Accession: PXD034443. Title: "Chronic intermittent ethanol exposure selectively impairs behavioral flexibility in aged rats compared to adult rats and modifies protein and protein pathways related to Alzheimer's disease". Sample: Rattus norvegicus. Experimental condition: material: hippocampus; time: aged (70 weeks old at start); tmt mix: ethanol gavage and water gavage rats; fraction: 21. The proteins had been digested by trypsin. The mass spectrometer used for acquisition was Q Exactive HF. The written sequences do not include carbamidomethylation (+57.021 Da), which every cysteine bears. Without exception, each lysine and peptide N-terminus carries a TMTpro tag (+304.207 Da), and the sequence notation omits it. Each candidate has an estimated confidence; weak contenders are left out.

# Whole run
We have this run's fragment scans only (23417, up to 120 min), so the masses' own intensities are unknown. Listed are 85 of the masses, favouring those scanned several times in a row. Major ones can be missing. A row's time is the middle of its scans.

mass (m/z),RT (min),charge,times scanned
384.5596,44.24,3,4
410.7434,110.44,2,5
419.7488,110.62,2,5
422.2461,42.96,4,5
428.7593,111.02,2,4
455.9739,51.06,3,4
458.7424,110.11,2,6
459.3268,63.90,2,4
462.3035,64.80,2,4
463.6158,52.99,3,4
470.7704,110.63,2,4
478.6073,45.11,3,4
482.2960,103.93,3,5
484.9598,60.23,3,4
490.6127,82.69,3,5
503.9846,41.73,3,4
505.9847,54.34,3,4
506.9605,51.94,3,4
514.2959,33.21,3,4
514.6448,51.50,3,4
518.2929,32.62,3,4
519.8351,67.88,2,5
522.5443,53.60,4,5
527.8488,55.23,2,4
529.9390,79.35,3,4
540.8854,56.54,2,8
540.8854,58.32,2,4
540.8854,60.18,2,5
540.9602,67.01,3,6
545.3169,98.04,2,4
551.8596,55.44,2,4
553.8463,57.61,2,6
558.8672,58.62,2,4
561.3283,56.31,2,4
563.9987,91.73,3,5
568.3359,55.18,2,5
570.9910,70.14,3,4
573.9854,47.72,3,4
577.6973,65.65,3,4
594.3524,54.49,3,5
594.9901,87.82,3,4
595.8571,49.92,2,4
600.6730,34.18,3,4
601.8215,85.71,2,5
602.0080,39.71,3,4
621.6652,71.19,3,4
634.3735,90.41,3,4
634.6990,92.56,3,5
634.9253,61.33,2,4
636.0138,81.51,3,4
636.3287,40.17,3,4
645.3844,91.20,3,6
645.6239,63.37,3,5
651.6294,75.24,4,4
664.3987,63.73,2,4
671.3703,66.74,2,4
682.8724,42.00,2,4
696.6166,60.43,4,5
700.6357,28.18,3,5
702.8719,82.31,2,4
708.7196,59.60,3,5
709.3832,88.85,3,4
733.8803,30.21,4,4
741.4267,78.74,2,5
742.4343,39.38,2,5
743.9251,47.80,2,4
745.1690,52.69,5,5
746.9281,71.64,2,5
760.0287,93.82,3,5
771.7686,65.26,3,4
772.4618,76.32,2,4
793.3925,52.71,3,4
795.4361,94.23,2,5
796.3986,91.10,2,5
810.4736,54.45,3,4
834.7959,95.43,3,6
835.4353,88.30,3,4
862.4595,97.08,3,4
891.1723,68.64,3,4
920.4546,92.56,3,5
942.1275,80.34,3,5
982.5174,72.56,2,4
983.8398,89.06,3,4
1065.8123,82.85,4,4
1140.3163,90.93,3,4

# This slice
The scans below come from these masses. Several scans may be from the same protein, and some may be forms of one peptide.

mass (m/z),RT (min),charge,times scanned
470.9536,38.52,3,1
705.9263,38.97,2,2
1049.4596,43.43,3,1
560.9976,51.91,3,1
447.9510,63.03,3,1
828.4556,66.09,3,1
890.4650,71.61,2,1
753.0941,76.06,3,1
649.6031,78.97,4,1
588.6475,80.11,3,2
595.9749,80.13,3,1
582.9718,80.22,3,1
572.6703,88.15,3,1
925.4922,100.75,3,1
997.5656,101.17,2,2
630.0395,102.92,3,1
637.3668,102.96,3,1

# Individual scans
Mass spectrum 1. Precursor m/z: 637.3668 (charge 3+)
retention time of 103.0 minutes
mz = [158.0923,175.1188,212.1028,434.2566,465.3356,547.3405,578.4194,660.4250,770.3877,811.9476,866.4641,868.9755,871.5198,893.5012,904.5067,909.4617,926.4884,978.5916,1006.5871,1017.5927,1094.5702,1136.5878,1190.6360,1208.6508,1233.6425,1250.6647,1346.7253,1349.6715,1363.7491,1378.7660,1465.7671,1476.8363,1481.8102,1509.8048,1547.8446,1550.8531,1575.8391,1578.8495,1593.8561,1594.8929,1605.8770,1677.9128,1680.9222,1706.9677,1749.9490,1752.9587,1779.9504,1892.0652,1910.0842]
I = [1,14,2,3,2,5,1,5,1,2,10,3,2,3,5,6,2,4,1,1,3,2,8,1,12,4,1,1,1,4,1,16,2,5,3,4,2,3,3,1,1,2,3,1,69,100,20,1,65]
Potential peptides: unassigned

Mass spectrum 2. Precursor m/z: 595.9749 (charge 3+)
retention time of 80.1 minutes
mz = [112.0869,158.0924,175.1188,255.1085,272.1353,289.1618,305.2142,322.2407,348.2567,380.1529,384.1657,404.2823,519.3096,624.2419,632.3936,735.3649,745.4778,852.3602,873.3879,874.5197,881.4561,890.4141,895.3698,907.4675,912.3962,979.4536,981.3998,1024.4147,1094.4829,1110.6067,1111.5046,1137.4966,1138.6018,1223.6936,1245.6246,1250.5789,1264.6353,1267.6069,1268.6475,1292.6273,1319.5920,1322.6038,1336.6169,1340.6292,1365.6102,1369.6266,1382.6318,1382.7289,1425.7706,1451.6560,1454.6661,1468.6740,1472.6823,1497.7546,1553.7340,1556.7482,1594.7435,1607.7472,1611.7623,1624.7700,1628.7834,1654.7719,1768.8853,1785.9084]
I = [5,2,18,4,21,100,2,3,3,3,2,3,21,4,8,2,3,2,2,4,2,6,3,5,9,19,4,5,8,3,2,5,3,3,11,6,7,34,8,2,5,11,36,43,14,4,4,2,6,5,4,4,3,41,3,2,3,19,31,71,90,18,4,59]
Potential peptides:
1. VDILENQLMDNR and a sodium ion in place of a proton (+21.982 Da), position not fixed by the fragments (good)
Source protein: Glutathione S-transferase Mu 7 (Gstm7, P08009)
Peak labels: Imm-R-NH3 112.0869; y1-NH3 158.0924; y1 175.1188; y2-NH3 272.1353; y2 289.1618; whole tag 305.2142; b1 404.2823; b2 519.3096; b3 632.3936; b4 745.4778; y7-NH3 873.3879; y7 890.4141; y8-NH3 1024.4147; a7 1110.6067; y9-NH3 1137.4966; b7 1138.6018; y10-NH3 1250.5789; y10 1267.6069; y11-NH3 1365.6102; y11 1382.6318; b9 1382.7289; b10 1497.7546; prec 1785.9084

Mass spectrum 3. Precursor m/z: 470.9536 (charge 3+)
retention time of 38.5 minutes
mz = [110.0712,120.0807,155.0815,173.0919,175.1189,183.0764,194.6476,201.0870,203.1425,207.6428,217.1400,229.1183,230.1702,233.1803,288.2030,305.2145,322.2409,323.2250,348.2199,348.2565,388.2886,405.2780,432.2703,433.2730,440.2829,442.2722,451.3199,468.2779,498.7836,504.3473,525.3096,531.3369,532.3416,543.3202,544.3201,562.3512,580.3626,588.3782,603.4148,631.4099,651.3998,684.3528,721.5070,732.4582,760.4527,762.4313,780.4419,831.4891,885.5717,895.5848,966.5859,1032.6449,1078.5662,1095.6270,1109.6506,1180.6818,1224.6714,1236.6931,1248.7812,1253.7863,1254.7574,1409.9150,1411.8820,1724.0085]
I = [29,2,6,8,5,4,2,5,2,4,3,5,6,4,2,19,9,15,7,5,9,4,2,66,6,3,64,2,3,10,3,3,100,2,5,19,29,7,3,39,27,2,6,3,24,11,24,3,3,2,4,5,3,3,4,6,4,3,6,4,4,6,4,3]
Potential peptides:
1. QVVEAEK (firm)
Source protein: SEC23-interacting protein (Sec23ip, G3V8Q8)
Peak labels: internal-EA-CO 173.0919; internal-EA-H2O 183.0764; internal-EA 201.0870; internal-VE 229.1183; whole tag 305.2145; a1 405.2780; b1 433.2730; y1 451.3199; a2 504.3473; b2 532.3416; y2-H2O 562.3512; y2 580.3626; a3 603.4148; b3 631.4099; y3 651.3998; a4 732.4582; b4 760.4527; y4-H2O 762.4313; y4 780.4419; b5 831.4891

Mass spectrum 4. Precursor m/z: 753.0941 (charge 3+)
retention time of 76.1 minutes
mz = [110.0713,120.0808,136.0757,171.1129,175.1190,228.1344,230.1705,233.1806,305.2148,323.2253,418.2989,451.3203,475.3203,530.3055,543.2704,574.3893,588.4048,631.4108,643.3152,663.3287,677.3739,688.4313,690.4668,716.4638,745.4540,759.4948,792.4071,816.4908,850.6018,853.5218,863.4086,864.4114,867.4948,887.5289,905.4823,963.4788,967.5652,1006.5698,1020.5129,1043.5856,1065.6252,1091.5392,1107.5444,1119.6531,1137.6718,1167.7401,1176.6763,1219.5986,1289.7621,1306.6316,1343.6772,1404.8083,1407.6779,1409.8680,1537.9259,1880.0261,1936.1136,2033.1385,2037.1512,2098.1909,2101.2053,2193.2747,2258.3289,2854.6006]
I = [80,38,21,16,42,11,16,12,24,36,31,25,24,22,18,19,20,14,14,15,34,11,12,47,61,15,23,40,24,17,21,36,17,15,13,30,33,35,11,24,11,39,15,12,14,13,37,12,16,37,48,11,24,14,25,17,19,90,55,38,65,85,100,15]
Potential peptides:
1. LKPGYLEQLPGM(+15.99)MR (tentative)
2. LKPGYLEQLPGMM(+15.99)R (tentative)
Source protein: Glutathione S-transferase Mu 7 (Gstm7, P08009)
Peak labels for the leading candidate: Imm-Y 136.0757; y1 175.1190; whole tag 305.2148; b1 418.2989; y5-CH4SO 543.2704; b2 850.6018; b12-H2O 2+ 967.5652; b5 1167.7401; y12-CH4SO 1343.6772; y12 1407.6779; b7 1409.8680; b8 1537.9259

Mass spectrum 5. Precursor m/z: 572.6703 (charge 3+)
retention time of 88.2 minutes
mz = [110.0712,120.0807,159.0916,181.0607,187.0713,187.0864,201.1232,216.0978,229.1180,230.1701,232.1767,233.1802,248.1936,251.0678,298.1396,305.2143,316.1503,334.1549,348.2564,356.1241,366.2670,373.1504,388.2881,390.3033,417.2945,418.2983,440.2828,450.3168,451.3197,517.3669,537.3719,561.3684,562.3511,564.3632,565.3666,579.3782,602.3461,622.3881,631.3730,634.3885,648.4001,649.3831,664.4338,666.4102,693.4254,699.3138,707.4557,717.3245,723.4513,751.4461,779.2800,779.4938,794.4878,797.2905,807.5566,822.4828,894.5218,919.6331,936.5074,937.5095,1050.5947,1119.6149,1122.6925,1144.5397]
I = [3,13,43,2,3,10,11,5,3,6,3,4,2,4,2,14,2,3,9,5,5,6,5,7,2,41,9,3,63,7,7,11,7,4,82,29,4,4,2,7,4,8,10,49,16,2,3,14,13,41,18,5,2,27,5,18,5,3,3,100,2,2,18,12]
Potential peptides:
1. LFWADLSQK (firm)
Source protein: Very low-density lipoprotein receptor (Vldlr, P98166)
Peak labels: Imm-F 120.0807; Imm-W 159.0916; internal-AD 187.0713; internal-LS 201.1232; internal-SQ 216.0978; internal-DL 229.1180; internal-DLS-H2O 298.1396; whole tag 305.2143; internal-DLS 316.1503; internal-FW 334.1549; internal-WAD 373.1504; a1 390.3033; b1 418.2983; y1 451.3197; a2 537.3719; y2-H2O 561.3684; y2-NH3 562.3511; b2 565.3666; y2 579.3782; y3-H2O 648.4001; y3-NH3 649.3831; y3 666.4102; a3 723.4513; b3 751.4461; y4 779.4938; a4 794.4878; b4 822.4828; y5 894.5218; b5 937.5095; b6 1050.5947; b7-H2O 1119.6149

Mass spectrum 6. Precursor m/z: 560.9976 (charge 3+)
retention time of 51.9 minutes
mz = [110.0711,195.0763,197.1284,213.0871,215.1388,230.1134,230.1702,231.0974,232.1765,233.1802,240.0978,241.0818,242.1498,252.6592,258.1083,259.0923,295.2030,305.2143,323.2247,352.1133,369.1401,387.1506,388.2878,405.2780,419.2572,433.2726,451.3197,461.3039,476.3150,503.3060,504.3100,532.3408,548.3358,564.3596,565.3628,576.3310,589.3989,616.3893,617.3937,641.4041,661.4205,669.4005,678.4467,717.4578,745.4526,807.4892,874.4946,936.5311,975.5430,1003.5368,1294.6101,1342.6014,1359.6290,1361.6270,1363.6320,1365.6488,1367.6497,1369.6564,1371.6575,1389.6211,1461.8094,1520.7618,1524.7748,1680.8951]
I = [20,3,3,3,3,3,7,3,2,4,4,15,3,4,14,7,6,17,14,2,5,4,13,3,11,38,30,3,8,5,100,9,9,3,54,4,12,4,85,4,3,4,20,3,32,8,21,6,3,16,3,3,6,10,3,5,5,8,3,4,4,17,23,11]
Potential peptides:
1. QAIQEELNK (firm)
Source protein: Serine/threonine-protein kinase MRCK alpha (Cdc42bpa, O54874)
Peak labels: internal-QE-CO 230.1134; internal-EE-CO 231.0974; internal-QE-H2O 240.0978; internal-EE-H2O 241.0818; internal-IQ 242.1498; internal-QE 258.1083; internal-EE 259.0923; whole tag 305.2143; internal-QEE-H2O 369.1401; internal-QEE 387.1506; a1 405.2780; b1 433.2726; y1 451.3197; a2 476.3150; b2 504.3100; y2-NH3 548.3358; y2 565.3628; a3 589.3989; b3 617.3937; y3-NH3 661.4205; y3 678.4467; a4 717.4578; b4 745.4526; y4 807.4892; b5 874.4946; y5 936.5311; a6 975.5430; b6 1003.5368

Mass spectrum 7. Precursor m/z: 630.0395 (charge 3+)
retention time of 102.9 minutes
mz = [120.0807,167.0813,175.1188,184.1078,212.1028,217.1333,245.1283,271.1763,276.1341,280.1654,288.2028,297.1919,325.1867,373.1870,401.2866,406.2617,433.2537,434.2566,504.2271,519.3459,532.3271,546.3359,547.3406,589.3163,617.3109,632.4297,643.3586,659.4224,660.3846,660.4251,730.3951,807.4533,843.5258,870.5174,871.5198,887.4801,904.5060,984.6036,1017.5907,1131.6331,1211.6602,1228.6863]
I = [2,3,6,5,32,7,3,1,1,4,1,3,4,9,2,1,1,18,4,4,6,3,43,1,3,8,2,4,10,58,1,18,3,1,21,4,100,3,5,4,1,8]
Potential peptides:
1. ELIPNIPFQMLLR (firm)
Source protein: Pyruvate carboxylase, mitochondrial (Pc, P52873)
Peak labels: Imm-F 120.0807; y1 175.1188; internal-PN-CO 184.1078; internal-PN 212.1028; internal-PF-CO 217.1333; internal-PF 245.1283; y2-NH3 271.1763; internal-FQ 276.1341; y2 288.2028; internal-IPN 325.1867; internal-PFQ 373.1870; y3 401.2866; a1 406.2617; b1 434.2566; internal-PFQM 504.2271; a2 519.3459; y4 532.3271; b2 547.3406; internal-PFQML 617.3109; a3 632.4297; y5-NH3 643.3586; y5 660.3846; b3 660.4251; internal-PFQMLL 730.3951; y6 807.4533; a5 843.5258; b5 871.5198; y7-NH3 887.4801; y7 904.5060; b6 984.6036; y8 1017.5907; y9 1131.6331; y10-NH3 1211.6602; y10 1228.6863

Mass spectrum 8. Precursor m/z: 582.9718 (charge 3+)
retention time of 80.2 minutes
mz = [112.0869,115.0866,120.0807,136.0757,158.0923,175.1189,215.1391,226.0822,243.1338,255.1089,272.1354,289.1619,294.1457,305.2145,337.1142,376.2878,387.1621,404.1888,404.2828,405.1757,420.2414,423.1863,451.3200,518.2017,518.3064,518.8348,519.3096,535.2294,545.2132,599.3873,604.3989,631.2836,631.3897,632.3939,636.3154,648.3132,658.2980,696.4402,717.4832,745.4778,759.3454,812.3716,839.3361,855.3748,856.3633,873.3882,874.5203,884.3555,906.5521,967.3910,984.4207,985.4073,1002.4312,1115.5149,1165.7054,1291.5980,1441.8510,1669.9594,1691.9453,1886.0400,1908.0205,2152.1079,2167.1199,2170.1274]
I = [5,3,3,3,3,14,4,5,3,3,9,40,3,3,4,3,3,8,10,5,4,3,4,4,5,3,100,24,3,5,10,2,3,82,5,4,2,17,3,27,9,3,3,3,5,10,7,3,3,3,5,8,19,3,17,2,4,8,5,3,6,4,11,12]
Potential peptides:
1. VDILEN(-17.03)QLMDNR (tentative)
2. VDILENQ(-17.03)LMDNR (speculative)
Source protein: Glutathione S-transferase Mu 7 (Gstm7, P08009), if the peptide is right
Peak labels for the leading candidate: Imm-R-NH3 112.0869; y1-NH3 158.0923; y1 175.1189; internal-LE-CO 215.1391; internal-N(-17.03)Q 226.0822; internal-LE 243.1338; y2-NH3 272.1354; y2 289.1619; whole tag 305.2145; a1 376.2878; y3-NH3 387.1621; y3 404.1888; b1 404.2828; y4-NH3 518.2017; b2 519.3096; y4 535.2294; a3 604.3989; y5-NH3 631.2836; b3 632.3939; y5 648.3132; a4 717.4832; b4 745.4778; y6-NH3 759.3454; y7-H2O 855.3748; y7-NH3 856.3633; y7 873.3882; b5 874.5203; y8-H2O 984.4207; y8-NH3 985.4073; y8 1002.4312; y9 1115.5149

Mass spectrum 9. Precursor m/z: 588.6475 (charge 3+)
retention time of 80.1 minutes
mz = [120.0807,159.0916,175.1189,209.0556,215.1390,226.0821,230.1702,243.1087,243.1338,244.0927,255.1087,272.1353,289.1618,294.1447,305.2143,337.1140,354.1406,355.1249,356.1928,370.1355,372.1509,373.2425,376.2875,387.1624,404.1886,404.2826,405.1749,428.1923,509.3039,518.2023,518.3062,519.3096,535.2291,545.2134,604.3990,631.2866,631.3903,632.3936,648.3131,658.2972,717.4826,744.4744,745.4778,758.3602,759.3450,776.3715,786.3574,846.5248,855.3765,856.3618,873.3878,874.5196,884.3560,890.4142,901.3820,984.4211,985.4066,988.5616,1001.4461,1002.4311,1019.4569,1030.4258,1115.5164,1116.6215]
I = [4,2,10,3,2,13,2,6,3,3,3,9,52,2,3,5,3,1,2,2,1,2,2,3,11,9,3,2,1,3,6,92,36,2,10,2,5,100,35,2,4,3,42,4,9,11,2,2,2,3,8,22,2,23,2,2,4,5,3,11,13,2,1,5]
Relative to scan 2, the neutral mass is about 21.98 Da lighter. Shared peaks include that scan's b1, b2, b3, b4, y1, y2 and y7. Moved by the same mass: scan 2's b7 to 1116.6215.
Potential peptides:
1. VDILENQLMDNR (firm)
Source protein: Glutathione S-transferase Mu 7 (Gstm7, P08009)
Peak labels: y1 175.1189; internal-LE-CO 215.1390; internal-EN-H2O 226.0821; internal-NQ 243.1087; internal-LE 243.1338; internal-EN 244.0927; y2-NH3 272.1353; y2 289.1618; whole tag 305.2143; internal-ENQ-H2O 354.1406; internal-NQL 356.1928; internal-ENQ 372.1509; a1 376.2875; y3-NH3 387.1624; y3 404.1886; b1 404.2826; y4-NH3 518.2023; b2 519.3096; y4 535.2291; a3 604.3990; y5-NH3 631.2866; b3 632.3936; y5 648.3131; a4 717.4826; b4 745.4778; y6-H2O 758.3602; y6-NH3 759.3450; y6 776.3715; a5 846.5248; y7-NH3 873.3878; b5 874.5196; y7 890.4142; b6 988.5616; y8-H2O 1001.4461; y8-NH3 1002.4311; y8 1019.4569; y9-NH3 1115.5164; b7 1116.6215

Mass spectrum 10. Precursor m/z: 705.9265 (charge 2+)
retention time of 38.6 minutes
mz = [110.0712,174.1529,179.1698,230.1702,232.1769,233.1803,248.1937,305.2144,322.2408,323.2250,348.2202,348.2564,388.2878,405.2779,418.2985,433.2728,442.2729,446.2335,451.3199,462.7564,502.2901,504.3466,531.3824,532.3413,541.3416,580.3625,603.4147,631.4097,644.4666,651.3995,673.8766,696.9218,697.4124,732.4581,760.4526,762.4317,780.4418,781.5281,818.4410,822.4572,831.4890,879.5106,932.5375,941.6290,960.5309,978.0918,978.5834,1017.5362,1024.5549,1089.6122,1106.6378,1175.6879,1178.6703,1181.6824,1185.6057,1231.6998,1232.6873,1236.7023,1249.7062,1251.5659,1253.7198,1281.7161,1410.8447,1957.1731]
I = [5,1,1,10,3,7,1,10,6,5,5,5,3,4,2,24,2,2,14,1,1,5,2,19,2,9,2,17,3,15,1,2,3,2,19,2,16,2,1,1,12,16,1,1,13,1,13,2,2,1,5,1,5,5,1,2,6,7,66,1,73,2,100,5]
Same neutral mass as scan 3, at another charge and at about the same time. Recurring here: scan 3's b2, b3, b4, b5, y1, y2, y3 and y4.
Potential peptides:
1. QVVEAEK (firm)
Source protein: SEC23-interacting protein (Sec23ip, G3V8Q8)
Peak labels: whole tag 305.2144; a1 405.2779; b1 433.2728; y1 451.3199; a2 504.3466; b2 532.3413; y2 580.3625; a3 603.4147; b3 631.4097; y3 651.3995; prec-H2O 2+ 696.9218; prec-NH3 2+ 697.4124; a4 732.4581; b4 760.4526; y4-H2O 762.4317; y4 780.4418; b5 831.4890; y5 879.5106; a6 932.5375; b6 960.5309; y6 978.5834; prec 1410.8447

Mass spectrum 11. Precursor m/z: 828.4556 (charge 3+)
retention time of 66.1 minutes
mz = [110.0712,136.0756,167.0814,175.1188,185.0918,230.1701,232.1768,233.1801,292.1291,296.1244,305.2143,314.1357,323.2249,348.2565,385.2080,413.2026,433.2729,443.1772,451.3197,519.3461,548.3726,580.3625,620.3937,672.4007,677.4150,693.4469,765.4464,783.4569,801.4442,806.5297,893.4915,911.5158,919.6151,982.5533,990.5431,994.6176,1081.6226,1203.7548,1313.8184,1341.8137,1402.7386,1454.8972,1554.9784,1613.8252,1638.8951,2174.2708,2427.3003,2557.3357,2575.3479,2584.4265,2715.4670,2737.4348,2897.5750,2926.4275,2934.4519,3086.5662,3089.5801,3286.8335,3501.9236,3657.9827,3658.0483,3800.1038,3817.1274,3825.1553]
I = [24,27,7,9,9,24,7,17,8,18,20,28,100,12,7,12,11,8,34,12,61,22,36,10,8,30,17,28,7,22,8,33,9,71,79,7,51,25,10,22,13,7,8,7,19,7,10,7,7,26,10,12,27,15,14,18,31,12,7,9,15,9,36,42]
Potential peptides:
1. TITYQAVPSEVPSEEPK (firm)
Source protein: Eukaryotic translation initiation factor 2A (Eif2a, A0A8I6GH40)
Peak labels: Imm-Y 136.0756; internal-PSE-H2O 296.1244; whole tag 305.2143; internal-PSE 314.1357; internal-VPSE 413.2026; internal-PSEE 443.1772; y1 451.3197; b2 519.3461; y2 548.3726; b3 620.3937; y3 677.4150; b4-H2O 765.4464; b4 783.4569; y5 893.4915; b5 911.5158; b6 982.5533; y6 990.5431; b7 1081.6226; y10 1402.7386

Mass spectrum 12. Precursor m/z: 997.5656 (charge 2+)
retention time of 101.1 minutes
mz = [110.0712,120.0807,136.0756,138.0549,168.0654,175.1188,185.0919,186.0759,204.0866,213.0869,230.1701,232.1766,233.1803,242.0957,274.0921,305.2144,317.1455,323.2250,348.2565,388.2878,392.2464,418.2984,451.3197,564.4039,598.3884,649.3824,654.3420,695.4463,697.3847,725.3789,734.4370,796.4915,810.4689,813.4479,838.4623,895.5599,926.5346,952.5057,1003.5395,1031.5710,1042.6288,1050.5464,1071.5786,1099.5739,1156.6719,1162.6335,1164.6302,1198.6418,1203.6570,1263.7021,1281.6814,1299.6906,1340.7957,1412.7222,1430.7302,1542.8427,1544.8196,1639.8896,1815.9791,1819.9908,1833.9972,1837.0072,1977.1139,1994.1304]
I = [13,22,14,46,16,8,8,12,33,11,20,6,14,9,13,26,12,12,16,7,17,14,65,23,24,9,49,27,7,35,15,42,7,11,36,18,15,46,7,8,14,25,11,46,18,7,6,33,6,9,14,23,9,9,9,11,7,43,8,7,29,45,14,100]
Potential peptides:
1. SFDALNFVTMLK (firm)
Source protein: 3'-5' RNA helicase YTHDC2 (Ythdc2, A0A8I5ZKH1)
Peak labels: Imm-F 120.0807; whole tag 305.2144; b1 392.2464; y1 451.3197; y2 564.4039; b3 654.3420; y3 695.4463; a4 697.3847; b4 725.3789; y4 796.4915; a5 810.4689; b5 838.4623; y5 895.5599; b6 952.5057; y6 1042.6288; a7 1071.5786; b7 1099.5739; y7 1156.6719; b8 1198.6418; b9-H2O 1281.6814; b9 1299.6906; y9 1340.7957; b10-H2O 1412.7222; b10 1430.7302; prec 1994.1304

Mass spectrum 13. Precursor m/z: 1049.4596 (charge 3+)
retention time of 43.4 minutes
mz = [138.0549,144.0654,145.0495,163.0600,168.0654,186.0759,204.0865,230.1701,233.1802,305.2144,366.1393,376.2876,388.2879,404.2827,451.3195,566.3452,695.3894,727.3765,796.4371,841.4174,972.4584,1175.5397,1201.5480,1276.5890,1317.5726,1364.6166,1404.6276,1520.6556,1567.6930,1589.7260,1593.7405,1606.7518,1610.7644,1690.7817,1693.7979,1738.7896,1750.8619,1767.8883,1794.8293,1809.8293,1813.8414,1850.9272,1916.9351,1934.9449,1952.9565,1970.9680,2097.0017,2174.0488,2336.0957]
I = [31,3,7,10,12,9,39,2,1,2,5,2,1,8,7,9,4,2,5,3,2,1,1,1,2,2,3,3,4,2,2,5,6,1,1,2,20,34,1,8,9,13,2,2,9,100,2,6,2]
Potential peptides:
1. VYCN(+1378.48)MTEDK (good)
Source protein: Contactin associated protein 2 (Cntnap2, A0A8I6GH02)
Peak labels: ox HexNAc fragment 138.0549; ox HexNAc fragment 144.0654; ox HexNAc-2H2O 168.0654; ox HexNAc-H2O 186.0759; ox HexNAc 204.0865; whole tag 305.2144; ox HexHexNAc 366.1393; a1 376.2876; b1 404.2827; y1 451.3195; y2 566.3452; y3 695.3894; b3 727.3765; y4 796.4371; b4 841.4174; b5 972.4584; y7 1201.5480; b8 1317.5726; y8 1364.6166; Y0 1767.8883; Y1 1970.9680; Y2 2174.0488; Y3 2336.0957

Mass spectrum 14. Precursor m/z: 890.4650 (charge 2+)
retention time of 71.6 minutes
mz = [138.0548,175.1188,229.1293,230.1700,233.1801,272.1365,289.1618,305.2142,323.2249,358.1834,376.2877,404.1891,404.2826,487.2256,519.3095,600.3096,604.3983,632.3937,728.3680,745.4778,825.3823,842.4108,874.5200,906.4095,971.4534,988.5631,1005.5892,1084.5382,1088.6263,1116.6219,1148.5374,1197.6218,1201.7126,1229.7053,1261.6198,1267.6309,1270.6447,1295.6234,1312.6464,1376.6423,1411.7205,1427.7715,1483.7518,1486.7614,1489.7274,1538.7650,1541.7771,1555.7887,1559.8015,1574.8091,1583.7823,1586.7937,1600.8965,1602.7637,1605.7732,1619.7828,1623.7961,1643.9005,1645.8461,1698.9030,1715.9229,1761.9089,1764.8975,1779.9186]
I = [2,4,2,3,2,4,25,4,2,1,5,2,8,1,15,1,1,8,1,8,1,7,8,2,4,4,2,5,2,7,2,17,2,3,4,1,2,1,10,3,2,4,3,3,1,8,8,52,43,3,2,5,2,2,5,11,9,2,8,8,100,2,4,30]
Relative to scan 9, this peptide measures about 15.99 Da heavier. Shared peaks include scan 9's b3, b4, b5, b6, b7, y1, y2 and y3. Moved by the same mass: scan 9's y7 to 906.4095.
Potential peptides:
1. VDILENQLM(+15.99)DNR (firm)
Source protein: Glutathione S-transferase Mu 7 (Gstm7, P08009)
Peak labels: y1 175.1188; y2-NH3 272.1365; y2 289.1618; whole tag 305.2142; a1 376.2877; y3 404.1891; b1 404.2826; y4-CH4SO 487.2256; b2 519.3095; y5-CH4SO 600.3096; a3 604.3983; b3 632.3937; y6-CH4SO 728.3680; b4 745.4778; y7-CH4SO 842.4108; b5 874.5200; y7 906.4095; y8-CH4SO 971.4534; b6 988.5631; y9-CH4SO 1084.5382; a7 1088.6263; b7 1116.6219; y9 1148.5374; y10-CH4SO 1197.6218; a8 1201.7126; b8 1229.7053; y10 1261.6198; y11-CH4SO 1312.6464; y11 1376.6423; b10-CH4SO 1427.7715; prec 1779.9186

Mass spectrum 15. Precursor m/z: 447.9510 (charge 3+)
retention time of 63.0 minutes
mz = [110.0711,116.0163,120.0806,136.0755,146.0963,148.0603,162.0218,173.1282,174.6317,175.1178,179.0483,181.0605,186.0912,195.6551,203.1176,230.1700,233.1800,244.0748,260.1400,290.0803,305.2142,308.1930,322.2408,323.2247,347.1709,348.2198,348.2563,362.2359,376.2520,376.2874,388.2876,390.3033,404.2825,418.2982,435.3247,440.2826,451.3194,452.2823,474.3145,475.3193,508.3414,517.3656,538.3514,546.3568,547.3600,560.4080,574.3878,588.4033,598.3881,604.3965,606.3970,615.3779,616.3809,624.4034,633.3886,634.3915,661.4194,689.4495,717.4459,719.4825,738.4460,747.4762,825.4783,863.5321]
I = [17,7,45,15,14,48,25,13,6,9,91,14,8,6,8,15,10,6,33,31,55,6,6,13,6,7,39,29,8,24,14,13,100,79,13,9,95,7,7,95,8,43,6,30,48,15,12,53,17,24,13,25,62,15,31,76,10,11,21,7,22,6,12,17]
Potential peptides: unassigned

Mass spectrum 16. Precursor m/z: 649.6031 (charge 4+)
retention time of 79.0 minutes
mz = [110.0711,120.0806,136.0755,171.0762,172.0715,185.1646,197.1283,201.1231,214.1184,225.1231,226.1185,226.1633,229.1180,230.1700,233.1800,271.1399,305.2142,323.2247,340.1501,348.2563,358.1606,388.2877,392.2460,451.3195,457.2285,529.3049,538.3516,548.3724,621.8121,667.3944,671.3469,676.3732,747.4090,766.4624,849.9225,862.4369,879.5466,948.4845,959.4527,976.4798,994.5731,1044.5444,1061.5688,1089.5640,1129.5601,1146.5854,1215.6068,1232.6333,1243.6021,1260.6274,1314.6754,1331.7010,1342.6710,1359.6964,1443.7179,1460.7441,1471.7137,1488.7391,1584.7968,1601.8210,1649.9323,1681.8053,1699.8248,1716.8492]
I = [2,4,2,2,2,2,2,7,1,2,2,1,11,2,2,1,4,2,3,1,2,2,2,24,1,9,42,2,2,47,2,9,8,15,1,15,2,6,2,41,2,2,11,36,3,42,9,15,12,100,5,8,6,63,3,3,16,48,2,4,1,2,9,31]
Potential peptides:
1. SHFADNLGNVEIDLVESK (firm)
Source protein: Contactin associated protein 2 (Cntnap2, A0A8I6GH02)
Peak labels: Imm-H 110.0711; Imm-F 120.0806; internal-GN 172.0715; internal-VE-CO 201.1231; internal-NV 214.1184; y1 2+ 226.1633; internal-VE 229.1180; internal-GNV 271.1399; whole tag 305.2142; internal-EID-H2O 340.1501; internal-EID 358.1606; b1 392.2460; y1 451.3195; internal-VEID 457.2285; b2 529.3049; y2 538.3516; b9-H2O 2+ 621.8121; y3 667.3944; b10-H2O 2+ 671.3469; b3 676.3732; b4 747.4090; y4 766.4624; b13-H2O 2+ 849.9225; b5 862.4369; y5 879.5466; a6 948.4845; b6-NH3 959.4527; b6 976.4798; y6 994.5731; a7 1061.5688; b7 1089.5640; b8-NH3 1129.5601; b8 1146.5854; a9 1232.6333; b9-NH3 1243.6021; b9 1260.6274; a10 1331.7010; b10-NH3 1342.6710; b10 1359.6964; a11 1460.7441; b11-NH3 1471.7137; b11 1488.7391; b12-NH3 1584.7968; b12 1601.8210; b13-NH3 1699.8248; b13 1716.8492

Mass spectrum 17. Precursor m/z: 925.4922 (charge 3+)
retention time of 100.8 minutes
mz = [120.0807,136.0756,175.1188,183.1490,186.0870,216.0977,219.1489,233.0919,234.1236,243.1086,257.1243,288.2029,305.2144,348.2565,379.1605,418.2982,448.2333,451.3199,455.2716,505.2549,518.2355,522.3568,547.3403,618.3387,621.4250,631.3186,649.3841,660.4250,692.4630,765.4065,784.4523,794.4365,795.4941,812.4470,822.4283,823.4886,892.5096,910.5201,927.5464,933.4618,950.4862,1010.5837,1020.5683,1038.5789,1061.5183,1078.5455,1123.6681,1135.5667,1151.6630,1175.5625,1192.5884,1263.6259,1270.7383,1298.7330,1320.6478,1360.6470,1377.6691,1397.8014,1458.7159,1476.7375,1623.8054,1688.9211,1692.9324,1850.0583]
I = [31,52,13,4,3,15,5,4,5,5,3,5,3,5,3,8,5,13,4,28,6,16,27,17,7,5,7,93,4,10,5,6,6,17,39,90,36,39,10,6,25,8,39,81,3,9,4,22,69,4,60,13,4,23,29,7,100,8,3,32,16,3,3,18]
Potential peptides:
1. LELYSQLFVGGAGGQQGFLGCIR (firm)
Source protein: Contactin associated protein 2 (Cntnap2, A0A8I6GH02)
Peak labels: Imm-F 120.0807; Imm-Y 136.0756; y1 175.1188; internal-GQ 186.0870; internal-SQ 216.0977; internal-GGQ 243.1086; internal-QQ 257.1243; y2 288.2029; whole tag 305.2144; internal-YSQ 379.1605; b1 418.2982; y3 448.2333; y4 505.2549; b2 547.3403; y5 618.3387; b3 660.4250; y6 765.4065; a4 795.4941; y7 822.4283; b4 823.4886; b5-H2O 892.5096; b5 910.5201; y8-NH3 933.4618; y8 950.4862; a6 1010.5837; b6-H2O 1020.5683; b6 1038.5789; y9-NH3 1061.5183; y9 1078.5455; a7 1123.6681; y10 1135.5667; b7 1151.6630; y11-NH3 1175.5625; y11 1192.5884; y12 1263.6259; a8 1270.7383; b8 1298.7330; y13 1320.6478; y14-NH3 1360.6470; y14 1377.6691; b9 1397.8014; y15 1476.7375; y16 1623.8054

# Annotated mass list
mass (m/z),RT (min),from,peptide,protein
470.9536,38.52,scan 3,QVVEAEK,Sec23ip
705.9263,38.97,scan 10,QVVEAEK,Sec23ip
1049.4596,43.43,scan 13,VYCN(+1378.48)MTEDK,Cntnap2
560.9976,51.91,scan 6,QAIQEELNK,Cdc42bpa
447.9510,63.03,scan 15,unlabelled,-
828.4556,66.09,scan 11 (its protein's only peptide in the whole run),TITYQAVPSEVPSEEPK,Eif2a (rests on one peptide)
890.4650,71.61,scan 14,VDILENQLM(+15.99)DNR,Gstm7
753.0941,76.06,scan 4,LKPGYLEQLPGM(+15.99)MR (site uncertain),Gstm7
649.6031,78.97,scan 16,SHFADNLGNVEIDLVESK,Cntnap2
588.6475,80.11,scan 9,VDILENQLMDNR,Gstm7
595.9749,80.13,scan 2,VDILENQLMDNR with a sodium ion in place of a proton (+21.982 Da); the site is not settled,Gstm7
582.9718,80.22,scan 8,VDILEN(-17.03)QLMDNR (only a guess),"Gstm7, if the peptide is right"
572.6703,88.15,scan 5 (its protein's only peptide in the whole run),LFWADLSQK,Vldlr (rests on one peptide)
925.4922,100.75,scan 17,LELYSQLFVGGAGGQQGFLGCIR,Cntnap2
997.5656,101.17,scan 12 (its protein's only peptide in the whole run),SFDALNFVTMLK,Ythdc2 (rests on one peptide)
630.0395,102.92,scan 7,ELIPNIPFQMLLR,Pc
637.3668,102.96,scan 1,unlabelled,-

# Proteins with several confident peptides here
- Scans 2, 4, 9 and 14: 2 peptides of Glutathione S-transferase Mu 7 (Gstm7, P08009). These scans cover residues 97-108 and 123-136 of its 218 residues. Scan 8 may belong here too.
- Scans 13, 16 and 17: 3 peptides of Contactin associated protein 2 (Cntnap2, A0A8I6GH02). These scans cover residues 413-430, 627-635 and 916-938 of its 1332 residues.